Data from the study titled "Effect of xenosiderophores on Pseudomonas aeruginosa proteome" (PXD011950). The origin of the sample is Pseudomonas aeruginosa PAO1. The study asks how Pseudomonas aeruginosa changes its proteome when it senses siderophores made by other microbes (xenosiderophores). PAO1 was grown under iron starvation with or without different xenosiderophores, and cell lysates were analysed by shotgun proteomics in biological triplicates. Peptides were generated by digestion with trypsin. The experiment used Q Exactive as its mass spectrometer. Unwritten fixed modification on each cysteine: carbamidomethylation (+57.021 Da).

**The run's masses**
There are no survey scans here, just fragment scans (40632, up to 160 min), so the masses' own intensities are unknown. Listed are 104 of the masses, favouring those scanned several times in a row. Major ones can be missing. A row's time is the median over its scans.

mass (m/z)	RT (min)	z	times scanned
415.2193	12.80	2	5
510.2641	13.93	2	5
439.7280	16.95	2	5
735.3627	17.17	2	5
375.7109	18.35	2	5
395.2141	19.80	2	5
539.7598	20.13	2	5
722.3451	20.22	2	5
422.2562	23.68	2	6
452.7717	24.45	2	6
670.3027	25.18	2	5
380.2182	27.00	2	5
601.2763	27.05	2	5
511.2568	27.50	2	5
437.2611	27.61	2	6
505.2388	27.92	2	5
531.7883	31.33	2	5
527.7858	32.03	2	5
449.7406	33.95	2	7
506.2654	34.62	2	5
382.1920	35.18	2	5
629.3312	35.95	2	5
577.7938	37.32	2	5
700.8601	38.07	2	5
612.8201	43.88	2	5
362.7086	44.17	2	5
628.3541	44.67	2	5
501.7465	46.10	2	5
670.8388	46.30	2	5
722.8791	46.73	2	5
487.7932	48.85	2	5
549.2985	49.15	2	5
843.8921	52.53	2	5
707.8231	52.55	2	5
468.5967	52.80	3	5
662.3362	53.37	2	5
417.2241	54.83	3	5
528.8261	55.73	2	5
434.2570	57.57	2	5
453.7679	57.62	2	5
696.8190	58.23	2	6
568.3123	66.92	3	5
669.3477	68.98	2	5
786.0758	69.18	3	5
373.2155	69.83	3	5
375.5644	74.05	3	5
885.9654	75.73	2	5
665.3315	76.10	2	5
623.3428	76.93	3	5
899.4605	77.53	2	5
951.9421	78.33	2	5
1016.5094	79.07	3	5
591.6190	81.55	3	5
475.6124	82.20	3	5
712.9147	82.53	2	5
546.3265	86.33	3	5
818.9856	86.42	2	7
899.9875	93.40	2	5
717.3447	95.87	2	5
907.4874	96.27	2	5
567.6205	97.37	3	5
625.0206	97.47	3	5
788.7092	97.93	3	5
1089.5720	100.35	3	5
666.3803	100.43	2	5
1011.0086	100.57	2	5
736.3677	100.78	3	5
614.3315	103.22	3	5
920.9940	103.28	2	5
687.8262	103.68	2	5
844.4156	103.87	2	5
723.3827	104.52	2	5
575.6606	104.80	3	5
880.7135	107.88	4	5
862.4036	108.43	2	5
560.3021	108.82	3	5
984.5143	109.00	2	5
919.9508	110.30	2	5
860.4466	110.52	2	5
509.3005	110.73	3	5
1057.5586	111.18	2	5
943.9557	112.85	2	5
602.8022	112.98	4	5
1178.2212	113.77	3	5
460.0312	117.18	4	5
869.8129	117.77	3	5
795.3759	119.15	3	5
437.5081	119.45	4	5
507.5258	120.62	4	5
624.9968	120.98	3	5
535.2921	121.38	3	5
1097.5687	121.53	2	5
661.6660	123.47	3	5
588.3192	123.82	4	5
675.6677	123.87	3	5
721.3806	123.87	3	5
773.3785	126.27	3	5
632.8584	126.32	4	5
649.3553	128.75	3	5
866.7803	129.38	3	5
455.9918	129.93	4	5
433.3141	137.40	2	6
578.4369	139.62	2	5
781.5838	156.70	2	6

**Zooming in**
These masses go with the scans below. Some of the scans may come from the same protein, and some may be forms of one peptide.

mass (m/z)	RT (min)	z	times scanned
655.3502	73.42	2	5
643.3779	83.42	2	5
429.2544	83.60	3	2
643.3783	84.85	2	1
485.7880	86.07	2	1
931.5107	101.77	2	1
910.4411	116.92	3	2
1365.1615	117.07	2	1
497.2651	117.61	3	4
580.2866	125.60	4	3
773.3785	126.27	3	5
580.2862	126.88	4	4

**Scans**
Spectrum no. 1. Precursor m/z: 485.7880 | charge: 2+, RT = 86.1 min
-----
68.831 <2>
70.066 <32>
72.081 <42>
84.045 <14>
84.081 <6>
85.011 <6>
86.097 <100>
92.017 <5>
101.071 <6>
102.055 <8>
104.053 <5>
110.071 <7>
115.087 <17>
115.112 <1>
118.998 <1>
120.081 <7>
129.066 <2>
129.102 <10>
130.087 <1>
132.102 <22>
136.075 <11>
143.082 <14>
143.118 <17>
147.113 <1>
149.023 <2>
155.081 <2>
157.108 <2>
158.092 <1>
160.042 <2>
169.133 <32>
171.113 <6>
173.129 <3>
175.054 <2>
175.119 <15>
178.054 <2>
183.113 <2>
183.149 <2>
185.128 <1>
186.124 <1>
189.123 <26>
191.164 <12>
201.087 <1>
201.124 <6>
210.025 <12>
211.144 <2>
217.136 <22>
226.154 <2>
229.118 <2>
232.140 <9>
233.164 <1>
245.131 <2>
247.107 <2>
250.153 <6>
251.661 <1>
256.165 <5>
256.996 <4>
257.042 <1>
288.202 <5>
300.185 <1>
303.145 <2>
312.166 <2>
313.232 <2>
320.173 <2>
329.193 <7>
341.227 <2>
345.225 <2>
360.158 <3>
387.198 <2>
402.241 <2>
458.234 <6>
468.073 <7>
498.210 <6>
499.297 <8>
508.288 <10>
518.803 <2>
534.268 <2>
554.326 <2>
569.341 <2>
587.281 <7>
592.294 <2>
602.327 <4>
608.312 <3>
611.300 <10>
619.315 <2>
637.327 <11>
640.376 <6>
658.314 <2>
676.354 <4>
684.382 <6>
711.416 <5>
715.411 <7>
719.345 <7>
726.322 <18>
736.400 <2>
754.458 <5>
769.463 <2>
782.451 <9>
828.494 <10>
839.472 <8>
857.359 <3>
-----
Sequence: AALLRDAAGL
ID confidence: 99%
Alternatives: n/a
Protein: S-adenosylmethionine synthase (metK, Q9I5Z0)
Assignments: {"immonium L/I": 86.10, "y2": 189.12, "y1": 132.10, "a2": 115.09, "b2": 143.08, "y8": 828.49, "b8": 782.45, "b9": 839.47, "y7": 715.41, "y2-H2O": 171.11, "b6": 640.38, "b3": 256.17, "b7": 711.42, "a8": 754.46, "y6": 602.33}

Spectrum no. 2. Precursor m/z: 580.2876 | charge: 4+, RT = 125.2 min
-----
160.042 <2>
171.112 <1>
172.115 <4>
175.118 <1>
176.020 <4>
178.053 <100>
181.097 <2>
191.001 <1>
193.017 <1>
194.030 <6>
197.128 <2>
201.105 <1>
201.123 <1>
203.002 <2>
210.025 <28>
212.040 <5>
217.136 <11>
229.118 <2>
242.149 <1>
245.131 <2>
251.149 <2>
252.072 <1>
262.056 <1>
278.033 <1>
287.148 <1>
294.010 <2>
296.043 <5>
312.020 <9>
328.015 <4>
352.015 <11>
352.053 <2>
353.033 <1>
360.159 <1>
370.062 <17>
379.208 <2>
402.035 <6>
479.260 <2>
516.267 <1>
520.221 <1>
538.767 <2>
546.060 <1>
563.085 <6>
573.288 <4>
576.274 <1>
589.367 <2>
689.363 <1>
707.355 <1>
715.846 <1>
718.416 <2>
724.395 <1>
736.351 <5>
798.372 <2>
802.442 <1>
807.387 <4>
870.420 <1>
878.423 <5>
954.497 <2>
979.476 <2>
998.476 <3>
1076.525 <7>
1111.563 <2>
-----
Sequence: MLDLLHPMYQPTAAYGHFGR
ID confidence: 99%
Alternatives: n/a
Protein: S-adenosylmethionine synthase (metK, Q9I5Z0)
Assignments: {"a2": 217.14, "y10": 1076.53, "y8": 878.42, "y6": 736.35, "y5": 573.29, "y7": 807.39, "y10++": 538.77, "y9": 979.48, "y3": 379.21, "y14++": 798.37, "b2": 245.13, "b3": 360.16, "y4": 516.27, "y1": 175.12, "y5++": 287.15}

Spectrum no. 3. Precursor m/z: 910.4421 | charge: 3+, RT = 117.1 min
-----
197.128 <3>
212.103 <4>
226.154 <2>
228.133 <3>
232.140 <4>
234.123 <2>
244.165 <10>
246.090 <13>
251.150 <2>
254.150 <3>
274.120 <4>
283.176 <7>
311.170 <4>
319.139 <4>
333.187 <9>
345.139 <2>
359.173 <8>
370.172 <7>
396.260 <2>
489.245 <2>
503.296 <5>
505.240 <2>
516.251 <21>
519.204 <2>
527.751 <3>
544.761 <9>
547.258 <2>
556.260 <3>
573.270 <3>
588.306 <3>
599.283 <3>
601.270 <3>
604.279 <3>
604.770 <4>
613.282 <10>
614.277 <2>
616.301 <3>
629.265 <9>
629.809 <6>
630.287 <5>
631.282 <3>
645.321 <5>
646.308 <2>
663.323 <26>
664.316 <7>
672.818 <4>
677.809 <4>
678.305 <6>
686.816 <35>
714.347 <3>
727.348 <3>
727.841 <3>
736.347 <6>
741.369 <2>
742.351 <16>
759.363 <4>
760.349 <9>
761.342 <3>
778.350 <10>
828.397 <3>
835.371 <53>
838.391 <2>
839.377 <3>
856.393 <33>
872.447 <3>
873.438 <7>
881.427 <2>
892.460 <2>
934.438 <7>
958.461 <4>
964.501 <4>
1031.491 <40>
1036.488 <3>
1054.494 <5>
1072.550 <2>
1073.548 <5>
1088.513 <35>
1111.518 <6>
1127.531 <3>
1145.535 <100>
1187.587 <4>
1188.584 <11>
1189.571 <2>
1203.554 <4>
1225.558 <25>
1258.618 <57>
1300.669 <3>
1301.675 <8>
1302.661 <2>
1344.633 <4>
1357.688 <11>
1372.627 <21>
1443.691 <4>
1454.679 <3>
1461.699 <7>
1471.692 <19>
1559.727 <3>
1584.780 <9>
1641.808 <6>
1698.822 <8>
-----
Sequence: DTQFHINPTGNFVIGGPVGDCGLTGR
ID confidence: 99%
Alternatives: n/a
Protein: S-adenosylmethionine synthase (metK, Q9I5Z0)
Assignments: {"y12": 1145.54, "y13": 1258.62, "y8": 835.37, "y10": 1031.49, "b12++": 686.82, "y11": 1088.51, "b7": 856.39, "y6": 663.32, "b11": 1225.56, "y10++": 516.25, "b12": 1372.63, "b13": 1471.69, "b6": 742.35, "y14": 1357.69, "b11++": 613.28, "y7": 778.35, "b5": 629.27, "y3": 333.19, "b14": 1584.78, "y11++": 544.76, "b16": 1698.82, "y9": 934.44, "int. NPTG": 370.17, "b10": 1111.52, "b12-NH3++": 678.31, "b13++": 736.35, "y13++": 629.81, "b15": 1641.81, "b9": 1054.49, "y5": 503.30, "b11-NH3++": 604.77, "a13": 1443.69, "a12": 1344.63, "int. GGPV": 311.17, "y2": 232.14, "int. GNF": 319.14, "int. NP": 212.10, "b12-H2O++": 677.81, "a7": 828.40, "y12++": 573.27, "y12-H2O": 1127.53, "b10++": 556.26, "b9-H2O": 1036.49, "a5": 601.27, "b13-NH3": 1454.68, "int. GPV": 254.15, "b9++": 527.75, "int. IN": 228.13, "b13-NH3++": 727.84, "b13-H2O++": 727.35, "b11-H2O++": 604.28, "int. PV": 197.13, "b10-H2O++": 547.26, "b3": 345.14, "int. HI": 251.15}

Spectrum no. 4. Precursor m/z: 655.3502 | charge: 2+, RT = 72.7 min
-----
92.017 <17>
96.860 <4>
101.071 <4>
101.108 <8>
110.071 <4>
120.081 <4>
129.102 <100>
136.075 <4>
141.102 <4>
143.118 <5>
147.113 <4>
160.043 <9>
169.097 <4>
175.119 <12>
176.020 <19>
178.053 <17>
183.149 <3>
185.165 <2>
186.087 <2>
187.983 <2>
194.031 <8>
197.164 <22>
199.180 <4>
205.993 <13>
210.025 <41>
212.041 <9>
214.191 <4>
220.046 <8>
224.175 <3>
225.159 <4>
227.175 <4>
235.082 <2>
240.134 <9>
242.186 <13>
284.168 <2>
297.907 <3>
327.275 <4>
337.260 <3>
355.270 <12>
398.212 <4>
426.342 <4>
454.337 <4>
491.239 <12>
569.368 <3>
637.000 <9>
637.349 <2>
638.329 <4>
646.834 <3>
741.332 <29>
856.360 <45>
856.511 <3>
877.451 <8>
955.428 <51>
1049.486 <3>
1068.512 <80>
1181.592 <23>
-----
Sequence: KIIVDSYGGMAR
ID confidence: 99%
Alternatives: n/a
Protein: S-adenosylmethionine synthase (metK, Q9I5Z0)
Assignments: {"y10": 1068.51, "y9": 955.43, "y8": 856.36, "y7": 741.33, "y11": 1181.59, "b2": 242.19, "b3": 355.27, "y1": 175.12, "y5": 491.24, "a1": 101.11, "b2-NH3": 225.16, "immonium Y": 136.08, "a4": 426.34, "b4": 454.34, "int. II-CO": 199.18, "int. II": 227.18, "a2": 214.19, "a3": 327.28, "b5": 569.37, "precursor-NH3++": 646.83, "b2-H2O": 224.18, "b3-H2O": 337.26}

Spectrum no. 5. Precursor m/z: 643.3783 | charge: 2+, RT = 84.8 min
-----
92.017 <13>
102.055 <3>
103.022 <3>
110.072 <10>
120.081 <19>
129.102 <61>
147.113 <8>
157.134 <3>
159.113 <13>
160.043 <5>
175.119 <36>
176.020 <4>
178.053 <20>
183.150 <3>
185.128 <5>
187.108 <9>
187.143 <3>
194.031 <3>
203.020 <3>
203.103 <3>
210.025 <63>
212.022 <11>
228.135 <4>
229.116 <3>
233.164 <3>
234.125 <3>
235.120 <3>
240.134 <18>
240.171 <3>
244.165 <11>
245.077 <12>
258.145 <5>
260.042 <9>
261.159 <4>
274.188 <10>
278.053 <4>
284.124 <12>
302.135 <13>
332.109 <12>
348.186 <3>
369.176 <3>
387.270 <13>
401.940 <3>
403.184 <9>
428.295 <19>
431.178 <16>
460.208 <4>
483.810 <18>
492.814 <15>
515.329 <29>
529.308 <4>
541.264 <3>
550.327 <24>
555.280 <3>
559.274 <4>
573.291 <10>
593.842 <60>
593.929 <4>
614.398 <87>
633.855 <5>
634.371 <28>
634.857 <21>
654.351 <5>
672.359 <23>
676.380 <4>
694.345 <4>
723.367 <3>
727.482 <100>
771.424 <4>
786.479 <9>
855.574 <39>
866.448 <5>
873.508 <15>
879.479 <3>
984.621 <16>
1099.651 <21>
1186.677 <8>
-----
Sequence: VSDEKIVQLVR
ID confidence: 99%
Alternatives: n/a
Protein: S-adenosylmethionine synthase (metK, Q9I5Z0)
Assignments: {"y6": 727.48, "y5": 614.40, "y10++": 593.84, "y7": 855.57, "y1": 175.12, "y4": 515.33, "precursor-H2O++": 634.37, "y9++": 550.33, "b6": 672.36, "y9": 1099.65, "precursor-NH3++": 634.86, "y7++": 428.30, "y8-H2O++": 483.81, "int. EK-H2O": 240.13, "b4": 431.18, "y8": 984.62, "y8++": 492.81, "b3": 302.14, "y3": 387.27, "a2": 159.11, "int. DE": 245.08, "int. SDE": 332.11, "b3-H2O": 284.12, "y2": 274.19, "b2": 187.11, "a4": 403.18, "y10": 1186.68, "int. EK": 258.15, "b6-H2O": 654.35, "int. VQ": 228.14, "b5": 559.27, "b7": 771.42, "b5-H2O": 541.26, "immonium E": 102.06}

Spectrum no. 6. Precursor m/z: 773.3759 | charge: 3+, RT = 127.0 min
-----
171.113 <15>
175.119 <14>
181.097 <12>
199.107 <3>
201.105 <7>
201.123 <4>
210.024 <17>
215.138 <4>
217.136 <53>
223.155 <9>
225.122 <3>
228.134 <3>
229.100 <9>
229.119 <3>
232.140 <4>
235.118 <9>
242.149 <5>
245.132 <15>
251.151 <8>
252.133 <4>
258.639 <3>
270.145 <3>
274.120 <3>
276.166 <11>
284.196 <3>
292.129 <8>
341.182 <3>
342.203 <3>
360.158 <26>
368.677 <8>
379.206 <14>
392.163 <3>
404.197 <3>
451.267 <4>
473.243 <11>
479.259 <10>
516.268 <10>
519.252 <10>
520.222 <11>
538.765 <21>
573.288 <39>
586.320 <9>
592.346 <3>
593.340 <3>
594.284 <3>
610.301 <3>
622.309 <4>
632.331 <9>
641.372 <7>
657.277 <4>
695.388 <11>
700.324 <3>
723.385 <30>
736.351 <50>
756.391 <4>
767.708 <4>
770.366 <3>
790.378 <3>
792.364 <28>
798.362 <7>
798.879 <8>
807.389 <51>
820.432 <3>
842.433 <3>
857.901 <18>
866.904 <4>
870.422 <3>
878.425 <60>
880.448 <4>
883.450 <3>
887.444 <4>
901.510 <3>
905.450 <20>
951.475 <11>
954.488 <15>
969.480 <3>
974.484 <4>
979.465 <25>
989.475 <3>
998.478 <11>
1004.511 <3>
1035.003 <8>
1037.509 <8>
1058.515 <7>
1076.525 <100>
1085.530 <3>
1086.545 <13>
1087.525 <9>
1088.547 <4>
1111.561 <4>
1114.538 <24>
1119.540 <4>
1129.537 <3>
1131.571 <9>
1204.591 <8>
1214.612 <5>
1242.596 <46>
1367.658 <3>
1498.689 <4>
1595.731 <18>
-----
Same neutral mass as scan 2, at another charge, but 2 min later. Recurring here: scan 2's y5, y6, y7, y8, y9, y10, y10++ and y14++.
Sequence: MLDLLHPMYQPTAAYGHFGR
ID confidence: 99%
Alternatives: n/a
Protein: S-adenosylmethionine synthase (metK, Q9I5Z0)
Assignments: {"y10": 1076.53, "y8": 878.43, "a2": 217.14, "y7": 807.39, "y6": 736.35, "b10": 1242.60, "y5": 573.29, "b6": 723.39, "b3": 360.16, "y9": 979.47, "b9": 1114.54, "y10++": 538.77, "y14": 1595.73, "y15-H2O++": 857.90, "int. PT-CO": 171.11, "b2": 245.13, "y1": 175.12, "y3": 379.21, "a9": 1086.55, "int. PT-H2O": 181.10, "a6": 695.39, "b4": 473.24, "b8": 951.48, "int. PMYQ": 520.22, "int. DLLH": 479.26, "y4": 516.27, "b5": 586.32, "int. PM": 229.10, "int. HP": 235.12, "int. LH-CO": 223.16, "b18-H2O++": 1035.00, "int. YQ": 292.13, "y18++": 1037.51, "y11": 1204.59, "int. LH": 251.15, "y6++": 368.68, "y10-H2O": 1058.52, "int. PM-CO": 201.11, "y14++": 798.36, "y15++": 866.90, "int. LD-CO": 201.12, "y2": 232.14, "precursor-NH3+++": 767.71, "int. PTA-H2O": 252.13, "y13": 1498.69, "y19-NH3++": 1085.53, "int. LDL": 342.20, "y12": 1367.66, "int. LD": 229.12, "int. PTAA": 341.18, "b7": 820.43, "y7++": 404.20, "int. PT": 199.11, "int. PMY": 392.16, "y4++": 258.64, "y11-NH3++": 594.28, "int. PTA": 270.15}

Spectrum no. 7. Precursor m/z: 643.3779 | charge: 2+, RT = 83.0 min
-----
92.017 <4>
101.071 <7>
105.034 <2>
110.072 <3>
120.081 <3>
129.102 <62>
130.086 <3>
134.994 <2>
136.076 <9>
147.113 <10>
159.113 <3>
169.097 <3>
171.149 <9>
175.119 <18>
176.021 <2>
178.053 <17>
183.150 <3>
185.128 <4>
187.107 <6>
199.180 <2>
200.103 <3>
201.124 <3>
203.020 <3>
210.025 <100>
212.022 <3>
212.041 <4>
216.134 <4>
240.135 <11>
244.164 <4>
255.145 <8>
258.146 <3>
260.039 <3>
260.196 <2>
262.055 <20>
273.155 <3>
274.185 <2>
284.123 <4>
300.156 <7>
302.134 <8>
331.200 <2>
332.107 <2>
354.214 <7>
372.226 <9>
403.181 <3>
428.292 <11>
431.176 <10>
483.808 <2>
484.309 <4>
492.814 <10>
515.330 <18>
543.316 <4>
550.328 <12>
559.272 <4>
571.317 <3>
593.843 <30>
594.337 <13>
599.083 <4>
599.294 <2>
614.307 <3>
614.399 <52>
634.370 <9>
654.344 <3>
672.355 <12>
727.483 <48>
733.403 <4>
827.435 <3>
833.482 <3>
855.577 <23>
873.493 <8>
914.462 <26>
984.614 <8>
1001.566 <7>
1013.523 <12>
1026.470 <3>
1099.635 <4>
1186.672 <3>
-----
The same precursor as scan 5, but 2 min earlier. Recurring here: that scan's y7, y7++, y8, y8++, y9, y9++, y10 and y10++.
Sequence: VSDEKIVQLVR
ID confidence: 99%
Alternatives: n/a
Protein: S-adenosylmethionine synthase (metK, Q9I5Z0)
Assignments: {"y5": 614.40, "y6": 727.48, "y10++": 593.84, "y7": 855.58, "y4": 515.33, "y1": 175.12, "y9++": 550.33, "b6": 672.36, "int. EK-H2O": 240.14, "y7++": 428.29, "y8++": 492.81, "b4": 431.18, "precursor-H2O++": 634.37, "y8": 984.61, "b3": 302.13, "immonium Q": 101.07, "b2": 187.11, "y9": 1099.64, "b5": 559.27, "b3-H2O": 284.12, "a2": 159.11, "y10": 1186.67, "int. EK": 258.15, "b2-H2O": 169.10, "b6-H2O": 654.34, "a4": 403.18, "int. SDE": 332.11, "y2": 274.19, "y8-H2O++": 483.81}

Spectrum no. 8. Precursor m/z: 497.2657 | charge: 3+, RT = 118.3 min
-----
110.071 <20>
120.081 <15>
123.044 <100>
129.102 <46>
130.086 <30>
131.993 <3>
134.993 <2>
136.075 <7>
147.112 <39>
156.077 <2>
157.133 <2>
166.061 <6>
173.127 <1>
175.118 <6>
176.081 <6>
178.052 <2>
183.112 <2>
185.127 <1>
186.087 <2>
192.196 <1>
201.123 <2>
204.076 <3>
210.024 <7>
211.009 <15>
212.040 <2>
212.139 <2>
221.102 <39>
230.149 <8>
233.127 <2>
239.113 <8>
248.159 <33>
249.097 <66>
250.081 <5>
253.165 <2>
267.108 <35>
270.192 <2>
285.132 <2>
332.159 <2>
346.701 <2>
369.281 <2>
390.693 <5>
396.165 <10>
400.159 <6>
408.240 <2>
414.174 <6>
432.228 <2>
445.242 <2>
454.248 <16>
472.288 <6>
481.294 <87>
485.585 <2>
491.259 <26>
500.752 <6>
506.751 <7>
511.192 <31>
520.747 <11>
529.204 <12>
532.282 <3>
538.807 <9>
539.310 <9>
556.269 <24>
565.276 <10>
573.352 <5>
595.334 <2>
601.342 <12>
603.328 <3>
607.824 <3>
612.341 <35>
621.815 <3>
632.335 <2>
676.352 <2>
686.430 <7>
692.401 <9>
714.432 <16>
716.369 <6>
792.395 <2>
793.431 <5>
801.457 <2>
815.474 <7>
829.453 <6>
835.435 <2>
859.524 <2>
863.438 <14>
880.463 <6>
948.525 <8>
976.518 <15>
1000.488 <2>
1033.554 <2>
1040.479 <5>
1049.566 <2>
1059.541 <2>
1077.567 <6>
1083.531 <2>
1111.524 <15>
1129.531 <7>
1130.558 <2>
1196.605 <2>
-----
Sequence: EHFDLRPYAITK
ID confidence: 99%
Alternatives: n/a
Protein: S-adenosylmethionine synthase (metK, Q9I5Z0)
Assignments: {"y8++": 481.29, "b2-H2O": 249.10, "y1-H2O": 129.10, "y1": 147.11, "b2": 267.11, "y10++": 612.34, "y2": 248.16, "b4-H2O": 511.19, "y1-NH3": 130.09, "precursor-H2O+++": 491.26, "b9-H2O++": 556.27, "immonium H": 110.07, "y11+++": 454.25, "b9-H2O": 1111.52, "immonium F": 120.08, "b4": 529.20, "b8-H2O++": 520.75, "b9++": 565.28, "b3-H2O": 396.17, "y9++ isotope": 539.31, "y9++": 538.81, "y6": 692.40, "a2": 239.11, "y2-H2O": 230.15, "b9": 1129.53, "immonium Y": 136.08, "int. HFD": 400.16, "b3": 414.17, "y8-H2O++": 472.29, "b6-H2O++": 390.69, "b8-H2O": 1040.48, "int. FDLR": 532.28, "y10-H2O++": 603.33, "b10++": 621.82, "int. PYA": 332.16, "int. AI-CO": 157.13, "int. LR": 270.19, "y6++": 346.70, "int. PYAI": 445.24, "int. HF": 285.13, "int. AI": 185.13}

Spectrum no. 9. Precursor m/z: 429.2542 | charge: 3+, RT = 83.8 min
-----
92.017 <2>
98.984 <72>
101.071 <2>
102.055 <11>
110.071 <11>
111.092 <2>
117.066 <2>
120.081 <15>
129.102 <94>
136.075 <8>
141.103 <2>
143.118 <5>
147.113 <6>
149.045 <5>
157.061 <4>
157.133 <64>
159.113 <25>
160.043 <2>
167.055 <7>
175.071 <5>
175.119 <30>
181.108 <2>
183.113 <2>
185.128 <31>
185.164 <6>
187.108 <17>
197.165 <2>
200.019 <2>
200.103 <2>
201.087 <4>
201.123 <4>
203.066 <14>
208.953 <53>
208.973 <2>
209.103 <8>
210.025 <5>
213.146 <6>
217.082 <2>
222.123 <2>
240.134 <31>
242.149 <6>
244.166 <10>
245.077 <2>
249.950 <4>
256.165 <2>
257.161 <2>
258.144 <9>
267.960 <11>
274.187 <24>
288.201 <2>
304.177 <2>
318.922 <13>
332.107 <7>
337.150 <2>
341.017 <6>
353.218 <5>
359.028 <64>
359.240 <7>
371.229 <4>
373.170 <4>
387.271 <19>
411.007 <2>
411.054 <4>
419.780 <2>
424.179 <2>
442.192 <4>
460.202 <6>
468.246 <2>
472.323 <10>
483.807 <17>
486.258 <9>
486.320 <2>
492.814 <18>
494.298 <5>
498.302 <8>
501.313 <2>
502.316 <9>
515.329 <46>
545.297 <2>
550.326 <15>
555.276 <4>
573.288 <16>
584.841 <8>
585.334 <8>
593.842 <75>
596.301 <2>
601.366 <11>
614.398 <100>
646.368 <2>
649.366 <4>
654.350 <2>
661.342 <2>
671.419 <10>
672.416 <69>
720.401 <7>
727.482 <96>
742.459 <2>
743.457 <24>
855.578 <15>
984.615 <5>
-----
The same neutral mass as scan 7, in a different charge state. The peaks in common include scan 7's y4, y5, y6, y7, y8, y8++, y9++ and y10++.
Sequence: VSDEKIVQLVR
ID confidence: 99%
Alternatives: n/a
Protein: S-adenosylmethionine synthase (metK, Q9I5Z0)
Assignments: {"y5": 614.40, "y6": 727.48, "y10++": 593.84, "y4": 515.33, "y1": 175.12, "a2": 159.11, "y2": 274.19, "y3": 387.27, "y8++": 492.81, "b2": 187.11, "y8-H2O++": 483.81, "y9++": 550.33, "y7": 855.58, "immonium E": 102.06, "int. DEKI": 486.26, "y4-NH3": 498.30, "y10-H2O++": 584.84, "y10-NH3++": 585.33, "int. SDE": 332.11, "int. SDEK": 460.20, "int. EKI-H2O": 353.22, "y8": 984.62, "int. EKI": 371.23, "int. DEK": 373.17, "b6-H2O": 654.35, "y7-NH3++": 419.78, "immonium Q": 101.07, "y2-NH3": 257.16}

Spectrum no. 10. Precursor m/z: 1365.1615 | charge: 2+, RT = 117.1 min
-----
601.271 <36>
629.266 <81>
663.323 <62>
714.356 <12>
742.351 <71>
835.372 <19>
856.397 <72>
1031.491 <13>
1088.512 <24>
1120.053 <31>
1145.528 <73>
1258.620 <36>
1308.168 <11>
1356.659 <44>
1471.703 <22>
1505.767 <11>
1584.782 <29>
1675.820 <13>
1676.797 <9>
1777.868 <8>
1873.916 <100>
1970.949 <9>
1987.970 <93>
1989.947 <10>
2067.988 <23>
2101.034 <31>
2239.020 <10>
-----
The same neutral mass as scan 3, at another charge and at about the same time. Recurring here: that scan's b13, b14, y6, y8, y10, y11, y12 and y13.
Sequence: DTQFHINPTGNFVIGGPVGDCGLTGR
ID confidence: 90%
Alternatives: n/a
Protein: S-adenosylmethionine synthase (metK, Q9I5Z0)
Assignments: {"y19": 1873.92, "y20": 1987.97, "b5": 629.27, "y12": 1145.53, "b7": 856.40, "b6": 742.35, "y6": 663.32, "precursor-NH3++": 1356.66, "a5": 601.27, "y13": 1258.62, "y21": 2101.03, "b14": 1584.78, "y11": 1088.51, "b13": 1471.70, "y8": 835.37, "y17": 1675.82, "y10": 1031.49, "a6": 714.36, "y20-NH3": 1970.95, "b17-H2O": 1777.87}

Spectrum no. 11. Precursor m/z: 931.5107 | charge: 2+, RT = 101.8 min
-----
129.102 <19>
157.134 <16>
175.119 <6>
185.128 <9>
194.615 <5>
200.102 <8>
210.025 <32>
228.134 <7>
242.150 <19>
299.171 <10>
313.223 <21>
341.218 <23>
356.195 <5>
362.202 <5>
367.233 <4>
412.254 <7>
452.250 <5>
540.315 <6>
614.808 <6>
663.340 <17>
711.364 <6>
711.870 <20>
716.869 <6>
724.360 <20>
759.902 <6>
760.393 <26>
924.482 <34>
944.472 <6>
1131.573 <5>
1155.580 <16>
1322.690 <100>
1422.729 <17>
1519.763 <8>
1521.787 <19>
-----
Sequence: AIGVAQPTSISINTFGTGK
ID confidence: 90%
Alternatives: n/a
Protein: S-adenosylmethionine synthase (metK, Q9I5Z0)
Assignments: {"y13": 1322.69, "y9": 924.48, "b4": 341.22, "a4": 313.22, "y7": 724.36, "b3": 242.15, "y1-H2O": 129.10, "y15": 1521.79, "a2": 157.13, "int. VAQ": 299.17, "b2": 185.13, "int. AQ": 200.10, "int. IN": 228.13, "b5": 412.25, "b6": 540.32, "y14-H2O++": 716.87, "y4": 362.20, "int. GVAQ": 356.20}

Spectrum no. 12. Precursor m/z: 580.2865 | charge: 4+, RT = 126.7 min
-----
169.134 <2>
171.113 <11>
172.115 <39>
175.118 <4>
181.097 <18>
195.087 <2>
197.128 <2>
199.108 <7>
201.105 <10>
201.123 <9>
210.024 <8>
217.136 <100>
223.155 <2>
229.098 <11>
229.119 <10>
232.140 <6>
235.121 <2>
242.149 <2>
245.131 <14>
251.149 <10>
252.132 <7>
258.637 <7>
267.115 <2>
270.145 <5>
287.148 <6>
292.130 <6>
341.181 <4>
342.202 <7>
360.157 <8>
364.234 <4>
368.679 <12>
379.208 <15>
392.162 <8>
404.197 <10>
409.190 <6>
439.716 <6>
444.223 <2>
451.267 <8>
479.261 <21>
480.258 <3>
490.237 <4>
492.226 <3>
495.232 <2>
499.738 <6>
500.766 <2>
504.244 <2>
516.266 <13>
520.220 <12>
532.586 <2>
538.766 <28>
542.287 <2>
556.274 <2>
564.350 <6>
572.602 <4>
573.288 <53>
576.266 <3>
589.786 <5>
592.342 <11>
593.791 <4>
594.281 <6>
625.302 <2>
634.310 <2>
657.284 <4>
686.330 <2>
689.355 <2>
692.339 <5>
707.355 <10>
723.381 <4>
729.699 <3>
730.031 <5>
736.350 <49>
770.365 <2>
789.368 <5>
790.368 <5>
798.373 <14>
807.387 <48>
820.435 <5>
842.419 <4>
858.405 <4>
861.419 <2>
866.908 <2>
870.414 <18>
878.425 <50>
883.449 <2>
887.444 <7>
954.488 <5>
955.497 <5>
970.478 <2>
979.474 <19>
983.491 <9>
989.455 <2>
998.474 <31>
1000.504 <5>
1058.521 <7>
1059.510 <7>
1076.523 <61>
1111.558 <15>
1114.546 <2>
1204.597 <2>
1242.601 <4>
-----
The same precursor as scan 2. Recurring here: that scan's y5++, y6, y7, y8, y9, y10, y10++ and y14++.
Sequence: MLDLLHPMYQPTAAYGHFGR
ID confidence: 99%
Alternatives: n/a
Protein: S-adenosylmethionine synthase (metK, Q9I5Z0)
Assignments: {"a2": 217.14, "y10": 1076.52, "y5": 573.29, "y8": 878.43, "y6": 736.35, "y7": 807.39, "y10++": 538.77, "int. DLLH": 479.26, "y9": 979.47, "int. PT-H2O": 181.10, "y3": 379.21, "y14++": 798.37, "b2": 245.13, "y4": 516.27, "int. PMYQ": 520.22, "y6++": 368.68, "int. PT-CO": 171.11, "int. PM": 229.10, "int. LD": 229.12, "y7++": 404.20, "int. LH": 251.15, "int. PM-CO": 201.11, "int. LD-CO": 201.12, "b3": 360.16, "int. PMY": 392.16, "int. PTA-H2O": 252.13, "y10-H2O": 1058.52, "int. LDL": 342.20, "y4++": 258.64, "int. PT": 199.11, "y11-NH3++": 594.28, "int. YQ": 292.13, "y2": 232.14, "y5++": 287.15, "y8++": 439.72, "y19+++ isotope": 730.03, "int. PTA": 270.15, "y7-NH3": 790.37, "b7": 820.44, "y14-H2O++": 789.37, "int. LLH": 364.23, "y11-H2O++": 593.79, "b6": 723.38, "y1": 175.12, "y9++": 490.24, "int. PTAA": 341.18, "b10": 1242.60, "y19+++": 729.70, "int. LH-CO": 223.16, "int. PTAAY": 504.24, "y14+++": 532.59, "int. GH": 195.09, "b9": 1114.55, "y15++": 866.91}

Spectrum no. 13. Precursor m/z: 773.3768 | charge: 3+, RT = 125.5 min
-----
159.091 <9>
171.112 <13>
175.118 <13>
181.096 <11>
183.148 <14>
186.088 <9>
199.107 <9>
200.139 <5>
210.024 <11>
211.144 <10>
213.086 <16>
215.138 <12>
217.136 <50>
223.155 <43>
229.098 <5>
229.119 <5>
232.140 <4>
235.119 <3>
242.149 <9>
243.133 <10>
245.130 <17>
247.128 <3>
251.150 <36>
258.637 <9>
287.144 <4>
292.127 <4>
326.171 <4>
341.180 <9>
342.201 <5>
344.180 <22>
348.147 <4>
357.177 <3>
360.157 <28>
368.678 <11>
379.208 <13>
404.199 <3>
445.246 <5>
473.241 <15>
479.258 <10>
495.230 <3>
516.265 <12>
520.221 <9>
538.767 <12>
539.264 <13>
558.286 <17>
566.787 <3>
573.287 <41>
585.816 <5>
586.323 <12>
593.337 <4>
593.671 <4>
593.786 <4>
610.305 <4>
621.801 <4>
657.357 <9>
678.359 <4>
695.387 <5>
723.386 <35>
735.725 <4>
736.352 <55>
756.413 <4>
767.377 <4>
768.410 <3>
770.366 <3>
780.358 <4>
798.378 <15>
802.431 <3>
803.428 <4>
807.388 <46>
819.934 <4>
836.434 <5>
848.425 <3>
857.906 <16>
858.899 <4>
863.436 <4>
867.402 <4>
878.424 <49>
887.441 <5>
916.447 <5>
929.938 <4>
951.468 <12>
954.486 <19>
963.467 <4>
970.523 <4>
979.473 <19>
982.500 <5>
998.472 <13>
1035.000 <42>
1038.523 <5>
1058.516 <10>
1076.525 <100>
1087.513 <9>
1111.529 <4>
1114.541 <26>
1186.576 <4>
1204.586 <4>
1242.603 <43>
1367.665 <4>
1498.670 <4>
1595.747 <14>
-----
Same precursor as scan 6. The peaks in common include that scan's y8, y9, y10, y10++, y11, y13, y14 and y14++.
Sequence: MLDLLHPMYQPTAAYGHFGR
ID confidence: 99%
Alternatives: n/a
Protein: S-adenosylmethionine synthase (metK, Q9I5Z0)
Assignments: {"y10": 1076.53, "y6": 736.35, "a2": 217.14, "y8": 878.42, "y7": 807.39, "b10": 1242.60, "int. LH-CO": 223.16, "b18-H2O++": 1035.00, "y5": 573.29, "int. LH": 251.15, "b6": 723.39, "b3": 360.16, "b9": 1114.54, "y9": 979.47, "b2": 245.13, "y15-H2O++": 857.91, "y14++": 798.38, "b4": 473.24, "y14": 1595.75, "y1": 175.12, "int. PT-CO": 171.11, "y3": 379.21, "y10++ isotope": 539.26, "y4": 516.27, "y10++": 538.77, "b5": 586.32, "b8": 951.47, "int. PT-H2O": 181.10, "y6++": 368.68, "int. DLLH": 479.26, "y10-H2O": 1058.52, "y4++": 258.64, "int. PTAA": 341.18, "int. PMYQ": 520.22, "int. PT": 199.11, "int. LDL": 342.20, "int. PM": 229.10, "a4": 445.25, "a6": 695.39, "int. LD": 229.12, "y11": 1204.59, "b10++": 621.80, "y13": 1498.67, "y11-H2O": 1186.58, "y2": 232.14, "int. YQ": 292.13, "precursor-H2O+++": 767.38, "y11-H2O++": 593.79, "y5++": 287.14, "b7-H2O": 802.43, "y7++": 404.20, "int. HP": 235.12}

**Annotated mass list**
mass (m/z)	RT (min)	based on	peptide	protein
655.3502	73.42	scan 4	KIIVDSYGGMAR	metK
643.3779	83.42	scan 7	VSDEKIVQLVR	metK
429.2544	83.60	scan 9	VSDEKIVQLVR	metK
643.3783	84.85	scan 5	VSDEKIVQLVR	metK
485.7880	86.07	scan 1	AALLRDAAGL	metK
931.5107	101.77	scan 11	AIGVAQPTSISINTFGTGK	metK
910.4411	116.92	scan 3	DTQFHINPTGNFVIGGPVGDCGLTGR	metK
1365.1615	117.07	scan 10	DTQFHINPTGNFVIGGPVGDCGLTGR	metK
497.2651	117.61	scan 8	EHFDLRPYAITK	metK
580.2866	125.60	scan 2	MLDLLHPMYQPTAAYGHFGR	metK
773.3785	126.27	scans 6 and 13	MLDLLHPMYQPTAAYGHFGR	metK
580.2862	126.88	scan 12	MLDLLHPMYQPTAAYGHFGR	metK

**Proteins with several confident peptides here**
- Scans 1, 2, 3, 4, 5, 6, 7, 8, 9, 10, 11, 12 and 13: 7 peptides of S-adenosylmethionine synthase (metK, Q9I5Z0). These scans cover residues 221-258, 303-364 and 387-396 of its 396 residues.